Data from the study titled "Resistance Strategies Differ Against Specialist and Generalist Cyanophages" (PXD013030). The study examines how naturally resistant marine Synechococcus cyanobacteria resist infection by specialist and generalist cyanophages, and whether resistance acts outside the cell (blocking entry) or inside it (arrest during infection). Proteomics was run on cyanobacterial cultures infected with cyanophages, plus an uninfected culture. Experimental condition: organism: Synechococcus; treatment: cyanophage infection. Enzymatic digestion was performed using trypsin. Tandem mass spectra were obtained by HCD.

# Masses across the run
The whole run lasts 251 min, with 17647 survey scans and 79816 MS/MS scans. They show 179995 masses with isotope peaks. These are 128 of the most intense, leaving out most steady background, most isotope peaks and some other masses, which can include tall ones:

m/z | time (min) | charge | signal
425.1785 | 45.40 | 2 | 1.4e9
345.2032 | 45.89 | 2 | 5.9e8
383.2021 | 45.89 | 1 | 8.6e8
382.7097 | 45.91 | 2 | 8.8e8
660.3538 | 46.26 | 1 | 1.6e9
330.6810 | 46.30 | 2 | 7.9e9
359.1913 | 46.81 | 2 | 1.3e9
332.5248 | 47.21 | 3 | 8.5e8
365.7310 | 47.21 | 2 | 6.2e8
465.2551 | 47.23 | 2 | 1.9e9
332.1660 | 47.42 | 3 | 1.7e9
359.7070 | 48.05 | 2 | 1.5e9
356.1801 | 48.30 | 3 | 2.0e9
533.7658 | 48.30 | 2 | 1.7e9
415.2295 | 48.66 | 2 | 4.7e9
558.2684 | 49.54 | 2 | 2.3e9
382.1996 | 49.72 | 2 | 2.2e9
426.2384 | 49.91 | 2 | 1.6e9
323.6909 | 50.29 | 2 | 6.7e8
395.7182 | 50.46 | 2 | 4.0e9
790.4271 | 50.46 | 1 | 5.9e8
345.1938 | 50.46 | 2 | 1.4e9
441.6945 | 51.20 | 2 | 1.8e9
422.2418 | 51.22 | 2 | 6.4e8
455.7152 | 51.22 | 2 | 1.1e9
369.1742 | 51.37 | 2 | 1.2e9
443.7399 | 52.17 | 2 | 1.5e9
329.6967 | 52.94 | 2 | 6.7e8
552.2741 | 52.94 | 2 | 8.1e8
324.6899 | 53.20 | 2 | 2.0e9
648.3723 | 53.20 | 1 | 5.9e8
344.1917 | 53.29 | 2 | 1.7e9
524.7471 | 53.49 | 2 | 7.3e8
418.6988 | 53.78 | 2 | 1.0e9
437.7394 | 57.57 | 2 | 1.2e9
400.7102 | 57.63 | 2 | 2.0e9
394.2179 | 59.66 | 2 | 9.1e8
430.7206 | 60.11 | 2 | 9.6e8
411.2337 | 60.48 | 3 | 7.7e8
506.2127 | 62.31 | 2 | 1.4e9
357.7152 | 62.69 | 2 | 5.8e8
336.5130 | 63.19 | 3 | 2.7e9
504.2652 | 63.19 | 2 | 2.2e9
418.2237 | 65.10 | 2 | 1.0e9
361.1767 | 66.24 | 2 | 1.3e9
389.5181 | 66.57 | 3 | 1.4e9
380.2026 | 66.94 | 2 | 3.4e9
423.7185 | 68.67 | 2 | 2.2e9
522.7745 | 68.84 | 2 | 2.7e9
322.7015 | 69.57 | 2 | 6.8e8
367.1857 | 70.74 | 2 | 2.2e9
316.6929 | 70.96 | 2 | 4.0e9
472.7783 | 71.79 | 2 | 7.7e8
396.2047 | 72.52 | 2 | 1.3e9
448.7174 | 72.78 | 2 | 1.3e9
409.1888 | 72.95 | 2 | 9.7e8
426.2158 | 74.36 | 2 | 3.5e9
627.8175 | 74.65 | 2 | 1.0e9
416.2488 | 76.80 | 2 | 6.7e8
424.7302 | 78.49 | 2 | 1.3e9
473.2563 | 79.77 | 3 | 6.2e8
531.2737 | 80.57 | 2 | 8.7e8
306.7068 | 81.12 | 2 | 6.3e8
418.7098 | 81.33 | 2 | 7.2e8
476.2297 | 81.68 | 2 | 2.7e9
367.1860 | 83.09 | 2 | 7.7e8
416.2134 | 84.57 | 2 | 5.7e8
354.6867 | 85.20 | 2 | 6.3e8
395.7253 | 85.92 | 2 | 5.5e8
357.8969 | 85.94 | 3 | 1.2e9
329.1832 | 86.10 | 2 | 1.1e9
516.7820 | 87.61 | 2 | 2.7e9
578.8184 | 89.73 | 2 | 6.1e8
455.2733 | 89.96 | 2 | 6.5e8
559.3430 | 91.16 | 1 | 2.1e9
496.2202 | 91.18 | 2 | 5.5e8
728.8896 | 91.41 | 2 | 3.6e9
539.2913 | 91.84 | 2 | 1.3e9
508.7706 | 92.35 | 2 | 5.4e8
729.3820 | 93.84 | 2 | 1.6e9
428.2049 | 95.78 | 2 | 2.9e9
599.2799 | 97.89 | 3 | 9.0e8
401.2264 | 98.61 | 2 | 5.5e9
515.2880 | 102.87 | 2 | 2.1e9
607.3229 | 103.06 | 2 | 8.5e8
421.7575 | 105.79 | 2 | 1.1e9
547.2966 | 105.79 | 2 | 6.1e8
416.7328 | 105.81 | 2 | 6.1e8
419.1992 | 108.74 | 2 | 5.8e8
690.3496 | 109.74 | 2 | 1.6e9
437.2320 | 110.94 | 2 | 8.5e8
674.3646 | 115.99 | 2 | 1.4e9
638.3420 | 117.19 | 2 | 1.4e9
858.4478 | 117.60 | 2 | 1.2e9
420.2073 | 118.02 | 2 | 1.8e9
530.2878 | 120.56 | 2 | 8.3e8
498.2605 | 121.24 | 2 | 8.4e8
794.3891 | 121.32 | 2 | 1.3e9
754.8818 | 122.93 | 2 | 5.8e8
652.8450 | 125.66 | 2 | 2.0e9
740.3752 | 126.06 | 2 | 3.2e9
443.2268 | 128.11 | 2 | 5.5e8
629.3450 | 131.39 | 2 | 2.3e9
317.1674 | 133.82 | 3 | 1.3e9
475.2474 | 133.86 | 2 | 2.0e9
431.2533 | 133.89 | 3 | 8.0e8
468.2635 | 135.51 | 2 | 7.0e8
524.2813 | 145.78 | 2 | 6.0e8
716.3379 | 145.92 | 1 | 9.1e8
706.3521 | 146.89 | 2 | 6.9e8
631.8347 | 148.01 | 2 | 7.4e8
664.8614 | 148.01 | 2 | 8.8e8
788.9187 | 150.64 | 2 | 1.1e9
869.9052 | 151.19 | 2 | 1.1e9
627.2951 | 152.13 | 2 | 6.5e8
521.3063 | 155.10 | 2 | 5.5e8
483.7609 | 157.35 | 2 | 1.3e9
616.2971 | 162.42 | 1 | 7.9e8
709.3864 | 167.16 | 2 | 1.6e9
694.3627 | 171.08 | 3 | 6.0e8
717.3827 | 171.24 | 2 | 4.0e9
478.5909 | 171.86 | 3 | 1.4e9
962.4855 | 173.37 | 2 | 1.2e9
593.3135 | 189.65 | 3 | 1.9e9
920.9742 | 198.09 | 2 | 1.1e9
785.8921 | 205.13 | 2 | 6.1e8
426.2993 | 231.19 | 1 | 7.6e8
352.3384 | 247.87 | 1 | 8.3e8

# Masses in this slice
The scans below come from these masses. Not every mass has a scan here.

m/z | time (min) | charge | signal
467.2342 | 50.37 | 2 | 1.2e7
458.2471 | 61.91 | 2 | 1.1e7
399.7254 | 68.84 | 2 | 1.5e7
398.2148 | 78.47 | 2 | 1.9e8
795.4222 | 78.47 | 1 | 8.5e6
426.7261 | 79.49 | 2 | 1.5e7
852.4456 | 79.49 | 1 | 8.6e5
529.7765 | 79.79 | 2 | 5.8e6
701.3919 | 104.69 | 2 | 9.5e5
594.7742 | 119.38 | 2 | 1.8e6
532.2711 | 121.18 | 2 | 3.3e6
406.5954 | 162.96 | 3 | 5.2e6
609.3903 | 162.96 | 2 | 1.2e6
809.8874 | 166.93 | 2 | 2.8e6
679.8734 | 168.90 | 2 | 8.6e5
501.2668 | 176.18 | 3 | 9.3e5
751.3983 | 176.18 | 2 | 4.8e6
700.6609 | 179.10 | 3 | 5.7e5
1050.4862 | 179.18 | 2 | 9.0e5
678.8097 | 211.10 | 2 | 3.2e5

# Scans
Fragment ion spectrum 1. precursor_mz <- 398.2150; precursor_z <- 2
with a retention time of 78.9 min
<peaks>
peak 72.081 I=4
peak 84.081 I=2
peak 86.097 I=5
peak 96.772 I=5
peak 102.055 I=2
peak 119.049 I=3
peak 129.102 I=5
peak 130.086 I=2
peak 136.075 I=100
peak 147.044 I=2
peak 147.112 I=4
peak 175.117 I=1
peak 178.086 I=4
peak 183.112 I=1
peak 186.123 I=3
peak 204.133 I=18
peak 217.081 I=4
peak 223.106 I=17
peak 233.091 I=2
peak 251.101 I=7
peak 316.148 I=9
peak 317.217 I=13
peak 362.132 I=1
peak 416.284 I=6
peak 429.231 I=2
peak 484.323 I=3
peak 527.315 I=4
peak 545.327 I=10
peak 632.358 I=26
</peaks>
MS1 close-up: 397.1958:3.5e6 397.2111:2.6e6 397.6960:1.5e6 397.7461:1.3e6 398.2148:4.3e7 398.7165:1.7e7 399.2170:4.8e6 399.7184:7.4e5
Annotation: 147.112 (y1) | 204.133 (y2) | 317.217 (y3) | 416.284 (y4) | 545.327 (y5) | 632.358 (y6) | 251.101 (b2) | 129.102 (y1-H2O) | 130.086 (y1-NH3) | 186.123 (y2-H2O) | 527.315 (y5-H2O) | 233.091 (b2-H2O) | 362.132 (b3-H2O) | 223.106 (a2) | 217.081 (int SE) | 316.148 (int SEV) | 429.231 (int SEVL) | 72.081 (imm(V)) | 84.081 (imm(K-NH3)) | 86.097 (imm(L/I)) | 102.055 (imm(E)) | 136.075 (imm(Y))
Interpretation: YSEVLGK, confident, 99%

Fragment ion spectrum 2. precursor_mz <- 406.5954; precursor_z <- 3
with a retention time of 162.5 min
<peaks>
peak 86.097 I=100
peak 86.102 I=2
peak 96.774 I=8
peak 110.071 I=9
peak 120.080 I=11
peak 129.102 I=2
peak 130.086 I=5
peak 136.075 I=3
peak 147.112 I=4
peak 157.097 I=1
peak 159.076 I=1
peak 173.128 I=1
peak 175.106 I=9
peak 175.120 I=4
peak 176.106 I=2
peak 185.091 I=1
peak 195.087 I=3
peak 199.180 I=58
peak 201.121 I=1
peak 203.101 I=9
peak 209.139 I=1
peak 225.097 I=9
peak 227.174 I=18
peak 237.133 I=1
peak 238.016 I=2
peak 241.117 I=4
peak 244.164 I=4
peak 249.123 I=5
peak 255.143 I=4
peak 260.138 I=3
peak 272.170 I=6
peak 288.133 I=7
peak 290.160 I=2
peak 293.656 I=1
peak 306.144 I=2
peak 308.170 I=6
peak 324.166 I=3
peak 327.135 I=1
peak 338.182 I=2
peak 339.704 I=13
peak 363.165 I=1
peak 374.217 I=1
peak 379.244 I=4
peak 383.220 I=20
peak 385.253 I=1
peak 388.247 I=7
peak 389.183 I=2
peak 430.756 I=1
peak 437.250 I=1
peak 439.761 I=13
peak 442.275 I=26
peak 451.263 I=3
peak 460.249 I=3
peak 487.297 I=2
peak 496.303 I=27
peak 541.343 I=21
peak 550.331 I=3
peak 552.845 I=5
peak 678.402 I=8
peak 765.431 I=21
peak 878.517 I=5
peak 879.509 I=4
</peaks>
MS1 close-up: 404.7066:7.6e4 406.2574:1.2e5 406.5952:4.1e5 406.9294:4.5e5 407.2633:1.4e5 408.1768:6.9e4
Annotation: 175.120 (y1) | 765.431 (y6) | 383.220 (y6^2+) | 878.517 (y7) | 439.761 (y7^2+) | 496.303 (y8^2+) | 552.845 (y9^2+) | 227.174 (b2) | 374.217 (y6-H2O^2+) | 430.756 (y7-H2O^2+) | 487.297 (y8-H2O^2+) | 199.180 (a2) | 86.097 (imm(L/I)) | 136.075 (imm(Y))
Interpretation: LILLYEGKIR, probable, 90%

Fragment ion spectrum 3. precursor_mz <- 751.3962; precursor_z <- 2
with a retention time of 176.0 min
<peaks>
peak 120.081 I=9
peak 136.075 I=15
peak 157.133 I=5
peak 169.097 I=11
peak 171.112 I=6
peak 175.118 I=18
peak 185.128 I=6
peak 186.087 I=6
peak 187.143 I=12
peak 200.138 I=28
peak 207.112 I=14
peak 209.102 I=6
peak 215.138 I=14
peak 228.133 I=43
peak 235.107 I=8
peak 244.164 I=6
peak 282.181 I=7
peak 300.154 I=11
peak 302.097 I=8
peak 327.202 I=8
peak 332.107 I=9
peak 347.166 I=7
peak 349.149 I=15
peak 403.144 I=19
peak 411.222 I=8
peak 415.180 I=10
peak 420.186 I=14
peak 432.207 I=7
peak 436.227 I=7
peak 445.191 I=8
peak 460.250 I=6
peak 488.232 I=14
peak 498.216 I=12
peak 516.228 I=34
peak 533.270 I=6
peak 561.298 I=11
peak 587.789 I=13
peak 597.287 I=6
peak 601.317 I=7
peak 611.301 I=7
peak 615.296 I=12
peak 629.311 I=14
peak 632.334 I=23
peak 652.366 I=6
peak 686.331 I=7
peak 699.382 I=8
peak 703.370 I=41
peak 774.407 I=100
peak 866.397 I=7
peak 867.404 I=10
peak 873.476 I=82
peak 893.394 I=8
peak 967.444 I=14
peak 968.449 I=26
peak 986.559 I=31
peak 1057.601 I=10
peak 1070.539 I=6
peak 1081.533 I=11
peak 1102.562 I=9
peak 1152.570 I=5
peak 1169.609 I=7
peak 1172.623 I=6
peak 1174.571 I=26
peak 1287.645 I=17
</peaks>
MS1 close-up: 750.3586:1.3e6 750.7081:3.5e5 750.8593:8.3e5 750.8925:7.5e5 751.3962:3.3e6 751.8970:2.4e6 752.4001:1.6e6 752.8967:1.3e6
Annotation: 175.118 (y1) | 347.166 (y3) | 460.250 (y4) | 561.298 (y5) | 632.334 (y6) | 703.370 (y7) | 774.407 (y8) | 873.476 (y9) | 986.559 (y10) | 1057.601 (y11) | 1172.623 (y12) | 1287.645 (y13) | 215.138 (b2) | 445.191 (b4) | 516.228 (b5) | 629.311 (b6) | 498.216 (b5-H2O) | 611.301 (b6-H2O) | 187.143 (a2) | 488.232 (a5) | 601.317 (a6) | 157.133 (int AL-CO) | 171.112 (int VA) | 185.128 (int AL) | 300.154 (int DAL) | 302.097 (int DDA) | 332.107 (int TDD) | 403.144 (int TDDA) | 415.180 (int DDAL)
Interpretation: ITDDALVAAATLGDR, confident, 99%

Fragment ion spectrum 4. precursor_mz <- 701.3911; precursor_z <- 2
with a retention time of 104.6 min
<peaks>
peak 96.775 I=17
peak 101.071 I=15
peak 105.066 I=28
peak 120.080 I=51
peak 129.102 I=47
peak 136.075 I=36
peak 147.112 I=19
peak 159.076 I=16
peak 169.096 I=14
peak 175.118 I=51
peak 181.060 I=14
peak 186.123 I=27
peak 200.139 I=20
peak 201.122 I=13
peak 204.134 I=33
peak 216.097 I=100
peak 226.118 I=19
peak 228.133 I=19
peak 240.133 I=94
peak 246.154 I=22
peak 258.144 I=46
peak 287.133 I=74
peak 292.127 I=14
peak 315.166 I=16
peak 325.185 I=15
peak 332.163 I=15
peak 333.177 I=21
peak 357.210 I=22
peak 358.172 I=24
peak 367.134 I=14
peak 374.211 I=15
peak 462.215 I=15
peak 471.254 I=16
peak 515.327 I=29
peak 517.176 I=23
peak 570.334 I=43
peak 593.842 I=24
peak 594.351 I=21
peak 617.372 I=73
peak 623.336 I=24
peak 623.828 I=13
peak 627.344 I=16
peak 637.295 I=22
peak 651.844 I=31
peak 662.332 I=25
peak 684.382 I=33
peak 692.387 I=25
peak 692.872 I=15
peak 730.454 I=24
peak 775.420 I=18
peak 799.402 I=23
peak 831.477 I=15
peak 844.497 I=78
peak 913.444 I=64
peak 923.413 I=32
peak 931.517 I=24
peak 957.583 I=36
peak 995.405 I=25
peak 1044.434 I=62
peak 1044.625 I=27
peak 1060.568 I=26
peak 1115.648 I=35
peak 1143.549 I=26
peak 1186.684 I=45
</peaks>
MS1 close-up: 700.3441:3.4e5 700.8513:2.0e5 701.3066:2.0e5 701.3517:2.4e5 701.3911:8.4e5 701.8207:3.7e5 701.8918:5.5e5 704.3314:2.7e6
Annotation: 175.118 (y1) | 617.372 (y5) | 730.454 (y6) | 844.497 (y7) | 957.583 (y8) | 1115.648 (y10) | 1186.684 (y11) | 593.842 (y11^2+) | 216.097 (b2) | 287.133 (b3) | 358.172 (b4) | 692.387 (parent-H2O^2+) | 692.872 (parent-NH3^2+) | 240.133 (int IGS-H2O) | 258.144 (int IGS) | 315.166 (int SIN) | 101.071 (imm(Q))
Interpretation: SQAASINIGSK[+57.0215]IR, likely, 70%; else anything else, unlikely, 30%

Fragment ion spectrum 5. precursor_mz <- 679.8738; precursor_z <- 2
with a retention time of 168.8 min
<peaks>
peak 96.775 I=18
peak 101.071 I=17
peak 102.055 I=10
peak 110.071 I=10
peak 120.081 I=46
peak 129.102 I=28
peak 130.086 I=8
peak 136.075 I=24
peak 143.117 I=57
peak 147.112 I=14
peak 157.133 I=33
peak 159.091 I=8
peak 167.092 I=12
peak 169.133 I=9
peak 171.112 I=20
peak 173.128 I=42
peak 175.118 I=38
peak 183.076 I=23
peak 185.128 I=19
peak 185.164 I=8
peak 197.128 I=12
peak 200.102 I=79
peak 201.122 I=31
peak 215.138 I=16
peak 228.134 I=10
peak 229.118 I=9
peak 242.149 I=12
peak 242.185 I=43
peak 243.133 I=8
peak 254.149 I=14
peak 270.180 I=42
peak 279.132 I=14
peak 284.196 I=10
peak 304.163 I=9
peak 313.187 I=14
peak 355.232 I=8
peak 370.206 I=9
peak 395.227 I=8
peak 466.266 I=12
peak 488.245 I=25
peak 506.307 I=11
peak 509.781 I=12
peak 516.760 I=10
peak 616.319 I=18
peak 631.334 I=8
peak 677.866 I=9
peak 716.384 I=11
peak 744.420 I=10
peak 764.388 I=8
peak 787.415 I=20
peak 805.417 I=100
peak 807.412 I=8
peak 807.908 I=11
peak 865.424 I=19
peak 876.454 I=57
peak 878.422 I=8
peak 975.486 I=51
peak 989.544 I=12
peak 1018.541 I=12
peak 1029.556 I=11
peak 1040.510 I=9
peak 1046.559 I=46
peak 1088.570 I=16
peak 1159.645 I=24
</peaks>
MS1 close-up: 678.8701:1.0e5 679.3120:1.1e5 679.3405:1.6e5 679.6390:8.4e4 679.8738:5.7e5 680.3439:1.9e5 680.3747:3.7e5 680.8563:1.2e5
Annotation: 175.118 (y1) | 506.307 (y4) | 805.417 (y7) | 876.454 (y8) | 989.544 (y9) | 1046.559 (y10) | 1159.645 (y11) | 200.102 (b2) | 313.187 (b3) | 370.206 (b4) | 787.415 (y7-H2O) | 183.076 (b2-NH3) | 466.266 (b5-NH3) | 242.149 (int GLA) | 284.196 (int LGL) | 355.232 (int LGLA) | 101.071 (imm(Q)) | 120.081 (imm(F))
Interpretation: AQLGLAPSDAFIR, confident, 99%

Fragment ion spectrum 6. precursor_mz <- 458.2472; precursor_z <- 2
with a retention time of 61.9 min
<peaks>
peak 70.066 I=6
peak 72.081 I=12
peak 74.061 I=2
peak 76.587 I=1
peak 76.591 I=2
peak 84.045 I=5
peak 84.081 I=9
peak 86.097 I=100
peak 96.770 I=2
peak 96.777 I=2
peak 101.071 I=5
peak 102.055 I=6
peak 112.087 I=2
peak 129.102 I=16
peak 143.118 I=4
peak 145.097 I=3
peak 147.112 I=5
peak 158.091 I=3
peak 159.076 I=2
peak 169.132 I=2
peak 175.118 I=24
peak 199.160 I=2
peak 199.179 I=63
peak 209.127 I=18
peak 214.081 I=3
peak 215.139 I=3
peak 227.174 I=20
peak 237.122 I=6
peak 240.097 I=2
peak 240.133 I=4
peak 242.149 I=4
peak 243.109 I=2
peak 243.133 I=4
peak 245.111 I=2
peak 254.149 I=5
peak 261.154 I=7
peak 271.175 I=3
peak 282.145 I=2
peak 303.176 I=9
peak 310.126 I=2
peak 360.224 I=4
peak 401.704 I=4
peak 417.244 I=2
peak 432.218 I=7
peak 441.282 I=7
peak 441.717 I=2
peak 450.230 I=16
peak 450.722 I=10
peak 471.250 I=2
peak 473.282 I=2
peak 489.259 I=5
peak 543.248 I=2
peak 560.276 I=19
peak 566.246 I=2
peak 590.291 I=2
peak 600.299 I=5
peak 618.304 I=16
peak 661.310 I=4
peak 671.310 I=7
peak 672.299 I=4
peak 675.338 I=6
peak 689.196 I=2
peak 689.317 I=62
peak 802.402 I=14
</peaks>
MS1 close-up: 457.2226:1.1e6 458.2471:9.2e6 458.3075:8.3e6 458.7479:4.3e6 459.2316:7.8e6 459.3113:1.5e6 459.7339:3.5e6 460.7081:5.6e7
Annotation: 175.118 (y1) | 303.176 (y2) | 432.218 (y3) | 560.276 (y4) | 689.317 (y5) | 802.402 (y6) | 401.704 (y6^2+) | 227.174 (b2) | 158.091 (y1-NH3) | 543.248 (y4-NH3) | 671.310 (y5-H2O) | 199.179 (a2) | 215.139 (int LE-CO) | 243.133 (int LE) | 84.045 (imm(E-H2O)) | 86.097 (imm(L/I)) | 101.071 (imm(Q)) | 102.055 (imm(E)) | 112.087 (imm(R-NH3))
Interpretation: LLEQEQR, confident, 99%

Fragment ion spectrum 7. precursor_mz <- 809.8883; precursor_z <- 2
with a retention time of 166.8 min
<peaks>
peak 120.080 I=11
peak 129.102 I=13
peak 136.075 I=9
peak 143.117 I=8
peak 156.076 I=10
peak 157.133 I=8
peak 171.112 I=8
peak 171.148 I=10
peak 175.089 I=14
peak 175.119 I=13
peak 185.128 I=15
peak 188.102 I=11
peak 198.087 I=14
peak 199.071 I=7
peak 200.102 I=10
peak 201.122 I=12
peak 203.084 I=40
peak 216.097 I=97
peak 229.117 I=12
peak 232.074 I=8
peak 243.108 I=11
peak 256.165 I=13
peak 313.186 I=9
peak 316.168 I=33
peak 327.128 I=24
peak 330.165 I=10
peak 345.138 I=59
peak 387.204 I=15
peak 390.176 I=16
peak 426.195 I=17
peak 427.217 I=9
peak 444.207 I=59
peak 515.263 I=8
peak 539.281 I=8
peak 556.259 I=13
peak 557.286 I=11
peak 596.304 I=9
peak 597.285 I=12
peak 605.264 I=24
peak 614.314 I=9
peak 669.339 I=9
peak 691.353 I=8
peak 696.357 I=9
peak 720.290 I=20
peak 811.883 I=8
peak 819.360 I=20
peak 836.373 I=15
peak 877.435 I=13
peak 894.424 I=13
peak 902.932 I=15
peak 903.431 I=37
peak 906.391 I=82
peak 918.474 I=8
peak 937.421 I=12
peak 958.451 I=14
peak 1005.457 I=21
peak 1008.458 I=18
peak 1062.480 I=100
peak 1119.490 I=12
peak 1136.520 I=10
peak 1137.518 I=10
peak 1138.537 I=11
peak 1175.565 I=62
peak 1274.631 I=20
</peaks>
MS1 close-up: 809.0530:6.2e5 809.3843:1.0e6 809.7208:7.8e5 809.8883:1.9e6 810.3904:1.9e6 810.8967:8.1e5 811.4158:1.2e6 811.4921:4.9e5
Annotation: 156.076 (y1) | 243.108 (y2) | 390.176 (y3) | 605.264 (y5) | 720.290 (y6) | 819.360 (y7) | 906.391 (y8) | 1005.457 (y9) | 1062.480 (y10) | 1175.565 (y11) | 1274.631 (y12) | 216.097 (b2) | 345.138 (b3) | 444.207 (b4) | 557.286 (b5) | 614.314 (b6) | 198.087 (b2-H2O) | 199.071 (b2-NH3) | 327.128 (b3-H2O) | 426.195 (b4-H2O) | 539.281 (b5-H2O) | 596.304 (b6-H2O) | 597.285 (b6-NH3) | 696.357 (b7-NH3) | 188.102 (a2) | 143.117 (int LG-CO) | 171.112 (int LG) | 201.122 (int EV-CO) | 229.117 (int EV) | 330.165 (int TEV) | 120.080 (imm(F))
Interpretation: NTEVLGVSVDSQFSH, confident, 99%

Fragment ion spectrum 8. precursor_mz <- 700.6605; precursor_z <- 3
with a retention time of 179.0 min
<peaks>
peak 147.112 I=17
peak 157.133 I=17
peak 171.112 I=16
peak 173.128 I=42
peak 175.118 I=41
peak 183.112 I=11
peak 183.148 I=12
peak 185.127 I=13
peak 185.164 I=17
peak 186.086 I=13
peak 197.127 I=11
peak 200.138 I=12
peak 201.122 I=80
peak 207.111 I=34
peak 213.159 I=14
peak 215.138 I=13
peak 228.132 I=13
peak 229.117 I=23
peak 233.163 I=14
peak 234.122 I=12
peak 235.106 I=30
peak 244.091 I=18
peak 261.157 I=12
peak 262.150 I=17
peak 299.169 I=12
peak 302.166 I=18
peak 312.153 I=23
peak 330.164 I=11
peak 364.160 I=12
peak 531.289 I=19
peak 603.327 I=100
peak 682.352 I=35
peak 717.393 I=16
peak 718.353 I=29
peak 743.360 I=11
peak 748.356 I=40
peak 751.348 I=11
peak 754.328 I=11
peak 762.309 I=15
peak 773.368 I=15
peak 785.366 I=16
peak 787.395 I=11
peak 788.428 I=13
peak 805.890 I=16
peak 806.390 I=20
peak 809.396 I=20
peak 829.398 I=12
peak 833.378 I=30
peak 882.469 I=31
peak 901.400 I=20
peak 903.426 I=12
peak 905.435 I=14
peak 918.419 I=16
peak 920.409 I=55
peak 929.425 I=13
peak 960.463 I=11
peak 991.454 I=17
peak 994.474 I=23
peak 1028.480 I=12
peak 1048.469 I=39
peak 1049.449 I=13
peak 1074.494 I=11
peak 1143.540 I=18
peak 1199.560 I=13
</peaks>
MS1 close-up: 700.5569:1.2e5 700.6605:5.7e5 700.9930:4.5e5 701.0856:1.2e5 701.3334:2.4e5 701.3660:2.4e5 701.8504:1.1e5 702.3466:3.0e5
Annotation: 175.118 (y1) | 262.150 (y2) | 603.327 (y5) | 302.166 (y5^2+) | 718.353 (y6) | 833.378 (y7) | 920.409 (y8) | 991.454 (y9) | 1048.469 (y10) | 235.106 (b2) | 905.435 (b8) | 207.111 (a2)
Interpretation: AYLDQTVNFGASDDPMISR, confident, 99%

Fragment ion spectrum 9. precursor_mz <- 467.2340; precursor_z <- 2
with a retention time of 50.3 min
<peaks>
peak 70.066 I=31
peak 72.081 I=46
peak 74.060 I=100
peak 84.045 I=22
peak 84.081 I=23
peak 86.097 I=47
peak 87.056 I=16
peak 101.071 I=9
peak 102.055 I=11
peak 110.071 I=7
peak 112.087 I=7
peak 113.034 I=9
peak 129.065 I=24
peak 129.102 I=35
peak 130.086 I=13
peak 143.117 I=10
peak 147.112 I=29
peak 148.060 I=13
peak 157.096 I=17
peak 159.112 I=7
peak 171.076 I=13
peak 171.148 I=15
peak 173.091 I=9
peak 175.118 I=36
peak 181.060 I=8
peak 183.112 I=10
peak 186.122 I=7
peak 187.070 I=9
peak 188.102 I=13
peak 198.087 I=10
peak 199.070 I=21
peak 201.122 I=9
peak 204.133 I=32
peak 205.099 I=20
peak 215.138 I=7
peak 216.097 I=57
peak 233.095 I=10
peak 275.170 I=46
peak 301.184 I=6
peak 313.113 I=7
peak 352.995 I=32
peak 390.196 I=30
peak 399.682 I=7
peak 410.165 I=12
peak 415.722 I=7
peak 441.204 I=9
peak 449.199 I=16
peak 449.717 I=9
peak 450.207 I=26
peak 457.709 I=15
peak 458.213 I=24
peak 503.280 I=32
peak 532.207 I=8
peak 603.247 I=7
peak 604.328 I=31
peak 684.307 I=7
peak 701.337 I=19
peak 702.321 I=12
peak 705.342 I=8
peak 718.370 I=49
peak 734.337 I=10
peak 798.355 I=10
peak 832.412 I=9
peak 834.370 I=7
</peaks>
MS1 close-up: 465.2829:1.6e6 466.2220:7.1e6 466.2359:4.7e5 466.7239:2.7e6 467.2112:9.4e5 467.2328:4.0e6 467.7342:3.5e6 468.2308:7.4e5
Annotation: 147.112 (y1) | 204.133 (y2) | 275.170 (y3) | 390.196 (y4) | 503.280 (y5) | 604.328 (y6) | 718.370 (y7) | 832.412 (y8) | 216.097 (b2) | 129.102 (y1-H2O) | 130.086 (y1-NH3) | 186.122 (y2-H2O) | 701.337 (y7-NH3) | 198.087 (b2-H2O) | 199.070 (b2-NH3) | 313.113 (b3-NH3) | 74.060 (a1) | 188.102 (a2) | 101.071 (int AG-CO) | 129.065 (int AG) | 187.070 (int DA) | 215.138 (int TL) | 84.081 (imm(K-NH3)) | 86.097 (imm(L/I)) | 87.056 (imm(N))
Interpretation: TNNTLDAGK, confident, 99%

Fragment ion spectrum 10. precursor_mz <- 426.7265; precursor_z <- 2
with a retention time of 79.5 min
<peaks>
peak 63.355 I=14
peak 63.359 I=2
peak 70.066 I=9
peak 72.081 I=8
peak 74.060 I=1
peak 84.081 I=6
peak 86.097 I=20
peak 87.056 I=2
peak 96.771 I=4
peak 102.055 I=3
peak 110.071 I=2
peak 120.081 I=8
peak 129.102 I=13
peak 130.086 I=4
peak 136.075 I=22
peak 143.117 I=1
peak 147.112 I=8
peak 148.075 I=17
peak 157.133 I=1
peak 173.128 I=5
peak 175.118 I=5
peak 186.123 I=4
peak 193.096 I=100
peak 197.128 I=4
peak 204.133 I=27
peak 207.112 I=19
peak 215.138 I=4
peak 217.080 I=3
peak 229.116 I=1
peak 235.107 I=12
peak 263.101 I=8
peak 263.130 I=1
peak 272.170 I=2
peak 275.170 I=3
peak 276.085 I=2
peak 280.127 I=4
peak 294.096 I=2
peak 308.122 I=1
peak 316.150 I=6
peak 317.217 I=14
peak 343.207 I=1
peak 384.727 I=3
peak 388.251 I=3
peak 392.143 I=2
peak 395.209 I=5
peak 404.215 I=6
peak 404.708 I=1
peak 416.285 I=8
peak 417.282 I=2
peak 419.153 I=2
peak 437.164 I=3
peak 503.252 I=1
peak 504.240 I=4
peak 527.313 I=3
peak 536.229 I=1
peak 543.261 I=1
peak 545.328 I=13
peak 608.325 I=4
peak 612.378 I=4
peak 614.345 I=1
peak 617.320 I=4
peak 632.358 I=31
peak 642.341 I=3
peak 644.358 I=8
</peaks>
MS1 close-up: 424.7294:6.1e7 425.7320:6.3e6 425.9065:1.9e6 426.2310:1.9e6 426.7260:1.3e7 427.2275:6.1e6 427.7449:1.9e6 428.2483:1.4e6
Relative to scan 1, this peptide measures about 57.02 Da heavier. Recurring here: scan 1's y1, y2, y3, y4, y5 and y6. Moved by the same mass: scan 1's b2 to 308.122.
Annotation: 147.112 (y1) | 204.133 (y2) | 317.217 (y3) | 416.285 (y4) | 545.328 (y5) | 632.358 (y6) | 308.122 (b2) | 437.164 (b3) | 536.229 (b4) | 129.102 (y1-H2O) | 130.086 (y1-NH3) | 186.123 (y2-H2O) | 527.313 (y5-H2O) | 614.345 (y6-H2O) | 419.153 (b3-H2O) | 193.096 (a1) | 280.127 (a2) | 217.080 (int SE) | 229.116 (int EV) | 316.150 (int SEV) | 72.081 (imm(V)) | 84.081 (imm(K-NH3)) | 86.097 (imm(L/I)) | 102.055 (imm(E)) | 136.075 (imm(Y))
Interpretation: [+57.0215]-YSEVLGK, probable, 85%; else anything else, unlikely, 15%

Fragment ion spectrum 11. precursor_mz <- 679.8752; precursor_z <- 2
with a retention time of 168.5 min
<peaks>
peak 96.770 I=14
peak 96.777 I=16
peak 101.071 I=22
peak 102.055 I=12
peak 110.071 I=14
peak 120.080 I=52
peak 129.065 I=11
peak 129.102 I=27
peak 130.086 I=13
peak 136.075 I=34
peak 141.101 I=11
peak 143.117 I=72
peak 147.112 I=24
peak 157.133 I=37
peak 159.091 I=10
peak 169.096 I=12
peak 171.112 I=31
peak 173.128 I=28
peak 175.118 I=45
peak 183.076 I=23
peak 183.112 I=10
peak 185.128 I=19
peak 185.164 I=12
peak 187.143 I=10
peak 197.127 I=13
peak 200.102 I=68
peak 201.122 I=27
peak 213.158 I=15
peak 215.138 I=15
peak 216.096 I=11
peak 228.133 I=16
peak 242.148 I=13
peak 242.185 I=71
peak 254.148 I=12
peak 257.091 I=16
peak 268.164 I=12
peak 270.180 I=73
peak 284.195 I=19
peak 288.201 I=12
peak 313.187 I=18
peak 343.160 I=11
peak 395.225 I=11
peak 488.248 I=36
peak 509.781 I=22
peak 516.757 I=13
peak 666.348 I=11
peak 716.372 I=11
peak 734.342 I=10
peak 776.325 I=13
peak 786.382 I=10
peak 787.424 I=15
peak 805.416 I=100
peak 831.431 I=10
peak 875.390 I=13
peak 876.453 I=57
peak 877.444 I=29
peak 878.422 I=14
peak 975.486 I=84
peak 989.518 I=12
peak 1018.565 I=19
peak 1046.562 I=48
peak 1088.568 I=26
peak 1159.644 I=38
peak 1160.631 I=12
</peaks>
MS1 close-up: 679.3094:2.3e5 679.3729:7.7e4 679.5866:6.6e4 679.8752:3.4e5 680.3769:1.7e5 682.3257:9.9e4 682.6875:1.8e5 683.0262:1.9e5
Same precursor as scan 5 and at about the same time. Recurring here: that scan's b2, b3, y1, y7, y8, y10 and y11.
Annotation: 175.118 (y1) | 288.201 (y2) | 805.416 (y7) | 876.453 (y8) | 1046.562 (y10) | 1159.644 (y11) | 200.102 (b2) | 313.187 (b3) | 183.076 (b2-NH3) | 242.148 (int GLA) | 284.195 (int LGL) | 101.071 (imm(Q)) | 120.080 (imm(F))
Interpretation: AQLGLAPSDAFIR, confident, 99%

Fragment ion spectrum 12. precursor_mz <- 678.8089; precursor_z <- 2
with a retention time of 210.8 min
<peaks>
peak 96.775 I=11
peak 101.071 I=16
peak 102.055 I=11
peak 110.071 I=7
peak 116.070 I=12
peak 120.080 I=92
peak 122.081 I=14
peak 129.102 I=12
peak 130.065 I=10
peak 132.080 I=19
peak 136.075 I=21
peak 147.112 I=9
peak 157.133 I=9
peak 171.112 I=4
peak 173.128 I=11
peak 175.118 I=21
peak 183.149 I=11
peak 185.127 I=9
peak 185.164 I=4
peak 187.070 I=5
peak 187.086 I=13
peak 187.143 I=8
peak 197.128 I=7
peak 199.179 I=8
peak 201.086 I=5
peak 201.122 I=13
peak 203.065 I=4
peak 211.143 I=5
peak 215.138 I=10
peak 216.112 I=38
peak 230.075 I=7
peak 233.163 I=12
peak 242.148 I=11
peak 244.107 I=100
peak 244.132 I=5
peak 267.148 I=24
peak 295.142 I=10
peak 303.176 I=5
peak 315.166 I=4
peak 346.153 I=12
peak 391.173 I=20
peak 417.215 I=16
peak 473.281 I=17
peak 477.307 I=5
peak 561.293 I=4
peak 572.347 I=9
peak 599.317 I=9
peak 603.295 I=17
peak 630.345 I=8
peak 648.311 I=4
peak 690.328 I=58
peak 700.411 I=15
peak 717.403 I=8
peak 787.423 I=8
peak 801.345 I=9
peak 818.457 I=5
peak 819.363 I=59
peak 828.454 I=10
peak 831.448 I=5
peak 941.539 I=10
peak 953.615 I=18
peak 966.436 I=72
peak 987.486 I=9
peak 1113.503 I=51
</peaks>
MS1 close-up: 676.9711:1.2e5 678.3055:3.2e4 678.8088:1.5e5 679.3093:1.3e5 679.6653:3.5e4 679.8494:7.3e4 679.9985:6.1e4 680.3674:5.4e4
Annotation: 175.118 (y1) | 303.176 (y2) | 417.215 (y3) | 603.295 (y4) | 690.328 (y5) | 819.363 (y6) | 966.436 (y7) | 1113.503 (y8) | 244.107 (b2) | 391.173 (b3) | 801.345 (y6-H2O) | 216.112 (a2) | 267.148 (int FF-CO) | 295.142 (int FF) | 101.071 (imm(Q)) | 102.055 (imm(E)) | 120.080 (imm(F))
Interpretation: GWFFESWNQR, confident, 99%

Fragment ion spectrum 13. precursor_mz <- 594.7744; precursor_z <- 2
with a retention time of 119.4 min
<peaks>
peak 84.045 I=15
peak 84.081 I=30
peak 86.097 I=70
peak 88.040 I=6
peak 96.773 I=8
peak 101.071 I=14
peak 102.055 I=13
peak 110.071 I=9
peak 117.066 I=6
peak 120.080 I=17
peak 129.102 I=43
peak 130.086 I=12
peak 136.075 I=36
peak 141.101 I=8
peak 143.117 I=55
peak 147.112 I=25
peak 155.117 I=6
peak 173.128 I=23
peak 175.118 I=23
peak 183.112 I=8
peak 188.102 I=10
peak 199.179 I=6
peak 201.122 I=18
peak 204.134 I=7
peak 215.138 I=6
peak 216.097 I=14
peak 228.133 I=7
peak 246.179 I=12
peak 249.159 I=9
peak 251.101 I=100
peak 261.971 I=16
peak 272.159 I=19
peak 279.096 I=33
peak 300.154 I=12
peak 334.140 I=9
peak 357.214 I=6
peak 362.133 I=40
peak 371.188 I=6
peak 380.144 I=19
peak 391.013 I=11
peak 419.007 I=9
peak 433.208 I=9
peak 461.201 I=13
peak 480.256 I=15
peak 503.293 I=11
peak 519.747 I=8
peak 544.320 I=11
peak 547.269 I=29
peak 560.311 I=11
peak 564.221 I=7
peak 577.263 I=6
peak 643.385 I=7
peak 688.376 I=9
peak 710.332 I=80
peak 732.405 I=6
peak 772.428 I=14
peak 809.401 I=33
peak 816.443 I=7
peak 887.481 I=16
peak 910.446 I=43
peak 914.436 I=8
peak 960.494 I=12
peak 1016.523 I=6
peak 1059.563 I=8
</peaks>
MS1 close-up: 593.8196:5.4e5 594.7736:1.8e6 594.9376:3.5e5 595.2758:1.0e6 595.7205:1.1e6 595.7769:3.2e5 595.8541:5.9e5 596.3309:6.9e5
Annotation: 147.112 (y1) | 246.179 (y2) | 547.269 (y5) | 710.332 (y6) | 809.401 (y7) | 910.446 (y8) | 279.096 (b2) | 380.144 (b3) | 129.102 (y1-H2O) | 130.086 (y1-NH3) | 357.214 (y3-H2O) | 362.133 (b3-H2O) | 461.201 (b4-H2O) | 88.040 (a1) | 251.101 (a2) | 173.128 (int TV-CO) | 183.112 (int TV-H2O) | 201.122 (int TV) | 84.045 (imm(E-H2O)) | 84.081 (imm(K-NH3)) | 102.055 (imm(E)) | 136.075 (imm(Y))
Interpretation: DYTVYGDEVK, confident, 99%

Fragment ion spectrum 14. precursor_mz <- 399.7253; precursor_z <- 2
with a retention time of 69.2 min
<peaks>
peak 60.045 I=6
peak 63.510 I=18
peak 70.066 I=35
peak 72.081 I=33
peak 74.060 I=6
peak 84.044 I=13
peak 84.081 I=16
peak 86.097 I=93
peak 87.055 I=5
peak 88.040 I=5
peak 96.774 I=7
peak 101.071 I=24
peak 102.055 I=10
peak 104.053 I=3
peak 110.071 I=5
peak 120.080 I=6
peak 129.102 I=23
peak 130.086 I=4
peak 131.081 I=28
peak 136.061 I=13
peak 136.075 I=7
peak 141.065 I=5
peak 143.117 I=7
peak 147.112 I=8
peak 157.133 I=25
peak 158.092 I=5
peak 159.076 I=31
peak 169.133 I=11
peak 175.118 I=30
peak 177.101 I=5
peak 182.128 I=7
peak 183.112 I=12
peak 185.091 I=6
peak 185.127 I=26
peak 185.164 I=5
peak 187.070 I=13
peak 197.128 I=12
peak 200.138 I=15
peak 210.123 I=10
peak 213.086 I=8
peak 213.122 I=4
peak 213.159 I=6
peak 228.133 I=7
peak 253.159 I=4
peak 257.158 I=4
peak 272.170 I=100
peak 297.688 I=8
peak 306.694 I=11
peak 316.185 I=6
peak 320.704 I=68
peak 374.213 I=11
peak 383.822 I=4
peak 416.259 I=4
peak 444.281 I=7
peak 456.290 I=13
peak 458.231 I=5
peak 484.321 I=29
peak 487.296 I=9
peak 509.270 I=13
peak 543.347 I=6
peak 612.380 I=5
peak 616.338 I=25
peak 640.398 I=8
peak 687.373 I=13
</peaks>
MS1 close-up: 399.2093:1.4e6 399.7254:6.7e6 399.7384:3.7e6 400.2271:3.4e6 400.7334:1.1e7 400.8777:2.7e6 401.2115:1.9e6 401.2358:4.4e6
Annotation: 175.118 (y1) | 272.170 (y2) | 458.231 (y4) | 228.133 (b2) | 158.092 (y1-NH3) | 210.123 (b2-H2O) | 509.270 (b5-H2O) | 101.071 (a1) | 200.138 (a2) | 70.066 (imm(P)) | 72.081 (imm(V)) | 84.044 (imm(Q-NH3)) | 86.097 (imm(L/I)) | 88.040 (imm(D))
Interpretation: QVIADPR, confident, 98%

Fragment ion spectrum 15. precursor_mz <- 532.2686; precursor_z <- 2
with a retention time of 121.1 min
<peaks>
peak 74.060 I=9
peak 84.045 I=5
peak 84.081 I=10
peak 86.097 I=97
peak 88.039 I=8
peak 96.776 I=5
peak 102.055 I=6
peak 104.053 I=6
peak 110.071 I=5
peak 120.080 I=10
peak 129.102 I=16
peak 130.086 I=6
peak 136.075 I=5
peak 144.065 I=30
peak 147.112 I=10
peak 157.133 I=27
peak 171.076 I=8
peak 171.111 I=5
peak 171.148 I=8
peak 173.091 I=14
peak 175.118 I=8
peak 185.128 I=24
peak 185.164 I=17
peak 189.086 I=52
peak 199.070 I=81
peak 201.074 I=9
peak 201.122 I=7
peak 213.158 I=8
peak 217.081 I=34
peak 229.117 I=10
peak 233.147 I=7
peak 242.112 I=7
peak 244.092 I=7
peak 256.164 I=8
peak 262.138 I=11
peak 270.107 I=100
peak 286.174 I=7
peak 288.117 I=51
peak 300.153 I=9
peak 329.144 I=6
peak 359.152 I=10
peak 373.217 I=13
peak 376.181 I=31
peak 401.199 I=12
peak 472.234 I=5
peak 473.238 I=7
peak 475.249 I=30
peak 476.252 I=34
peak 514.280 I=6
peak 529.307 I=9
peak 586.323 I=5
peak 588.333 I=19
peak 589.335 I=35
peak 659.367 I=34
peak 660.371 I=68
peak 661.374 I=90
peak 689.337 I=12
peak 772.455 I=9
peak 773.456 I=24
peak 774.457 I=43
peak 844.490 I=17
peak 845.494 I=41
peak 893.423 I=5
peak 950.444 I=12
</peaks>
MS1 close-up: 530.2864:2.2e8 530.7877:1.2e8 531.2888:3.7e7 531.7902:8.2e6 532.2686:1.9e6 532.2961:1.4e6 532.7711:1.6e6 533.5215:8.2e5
Annotation: 175.118 (y1) | 373.217 (y3) | 529.307 (y5) | 689.337 (y6) | 893.423 (y8) | 950.444 (y9) | 171.111 (b2) | 74.060 (imm(T)) | 86.097 (imm(L/I)) | 120.080 (imm(F))
Interpretation: IGGFC[+57.0215]GVPTR, probable, 90%

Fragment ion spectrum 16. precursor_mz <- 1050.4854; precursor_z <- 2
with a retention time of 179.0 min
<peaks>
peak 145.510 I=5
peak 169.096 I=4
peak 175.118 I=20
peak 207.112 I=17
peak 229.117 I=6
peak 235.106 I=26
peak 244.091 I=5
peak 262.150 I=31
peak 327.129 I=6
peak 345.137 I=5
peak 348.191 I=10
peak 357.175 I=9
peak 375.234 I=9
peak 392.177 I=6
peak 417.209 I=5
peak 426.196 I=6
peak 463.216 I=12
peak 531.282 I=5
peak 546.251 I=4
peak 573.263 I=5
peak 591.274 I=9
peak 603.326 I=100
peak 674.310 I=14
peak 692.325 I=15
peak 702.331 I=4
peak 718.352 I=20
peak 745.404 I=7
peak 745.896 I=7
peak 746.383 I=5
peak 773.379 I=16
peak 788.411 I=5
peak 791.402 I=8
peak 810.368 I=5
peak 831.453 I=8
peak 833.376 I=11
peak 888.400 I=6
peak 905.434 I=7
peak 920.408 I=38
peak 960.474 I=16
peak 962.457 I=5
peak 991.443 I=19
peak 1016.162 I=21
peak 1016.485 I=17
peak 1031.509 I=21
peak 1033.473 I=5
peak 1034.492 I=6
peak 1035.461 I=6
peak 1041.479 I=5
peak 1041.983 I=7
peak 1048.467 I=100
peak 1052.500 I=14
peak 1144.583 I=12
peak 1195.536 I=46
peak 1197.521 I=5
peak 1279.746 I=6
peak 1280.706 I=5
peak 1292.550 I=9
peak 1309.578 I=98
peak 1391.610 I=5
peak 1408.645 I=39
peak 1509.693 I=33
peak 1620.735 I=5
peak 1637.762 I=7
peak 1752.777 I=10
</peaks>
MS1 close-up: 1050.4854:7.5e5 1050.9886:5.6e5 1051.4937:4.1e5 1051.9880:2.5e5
Same neutral mass as scan 8, at another charge and at about the same time. Recurring here: scan 8's y1, y2, y5, y6, y7, y8, y9 and y10.
Annotation: 175.118 (y1) | 262.150 (y2) | 375.234 (y3) | 603.326 (y5) | 718.352 (y6) | 833.376 (y7) | 920.408 (y8) | 991.443 (y9) | 1048.467 (y10) | 1195.536 (y11) | 1309.578 (y12) | 1408.645 (y13) | 1509.693 (y14) | 1637.762 (y15) | 1752.777 (y16) | 235.106 (b2) | 348.191 (b3) | 463.216 (b4) | 591.274 (b5) | 692.325 (b6) | 905.434 (b8) | 1052.500 (b9) | 1292.550 (y12-NH3) | 1391.610 (y13-NH3) | 1620.735 (y15-NH3) | 810.368 (y15-H2O^2+) | 573.263 (b5-H2O) | 674.310 (b6-H2O) | 773.379 (b7-H2O) | 888.400 (b8-NH3) | 1034.492 (b9-H2O) | 207.112 (a2) | 1041.479 (parent-H2O^2+) | 229.117 (int LD) | 244.091 (int DQ) | 327.129 (int DQT-H2O) | 345.137 (int DQT) | 357.175 (int LDQ) | 392.177 (int YLD) | 1041.983 (parent-H2O^2+ M+1)
Interpretation: AYLDQTVNFGASDDPMISR, confident, 99%

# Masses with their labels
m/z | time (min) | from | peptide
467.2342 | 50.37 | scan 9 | TNNTLDAGK
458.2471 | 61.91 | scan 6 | LLEQEQR
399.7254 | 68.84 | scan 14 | QVIADPR
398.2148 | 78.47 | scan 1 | YSEVLGK
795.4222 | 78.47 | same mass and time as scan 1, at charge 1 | YSEVLGK
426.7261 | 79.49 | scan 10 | [+57.0215]-YSEVLGK
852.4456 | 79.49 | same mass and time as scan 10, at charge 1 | [+57.0215]-YSEVLGK
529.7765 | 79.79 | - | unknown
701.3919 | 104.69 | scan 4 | SQAASINIGSK[+57.0215]IR (uncertain)
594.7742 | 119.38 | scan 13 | DYTVYGDEVK
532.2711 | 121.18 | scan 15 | IGGFC[+57.0215]GVPTR
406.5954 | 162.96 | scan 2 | LILLYEGKIR
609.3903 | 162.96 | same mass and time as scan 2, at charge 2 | LILLYEGKIR
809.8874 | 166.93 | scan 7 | NTEVLGVSVDSQFSH
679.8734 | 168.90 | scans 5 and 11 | AQLGLAPSDAFIR
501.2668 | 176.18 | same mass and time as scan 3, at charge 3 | ITDDALVAAATLGDR
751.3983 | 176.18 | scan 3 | ITDDALVAAATLGDR
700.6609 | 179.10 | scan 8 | AYLDQTVNFGASDDPMISR
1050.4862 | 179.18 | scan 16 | AYLDQTVNFGASDDPMISR
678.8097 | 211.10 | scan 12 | GWFFESWNQR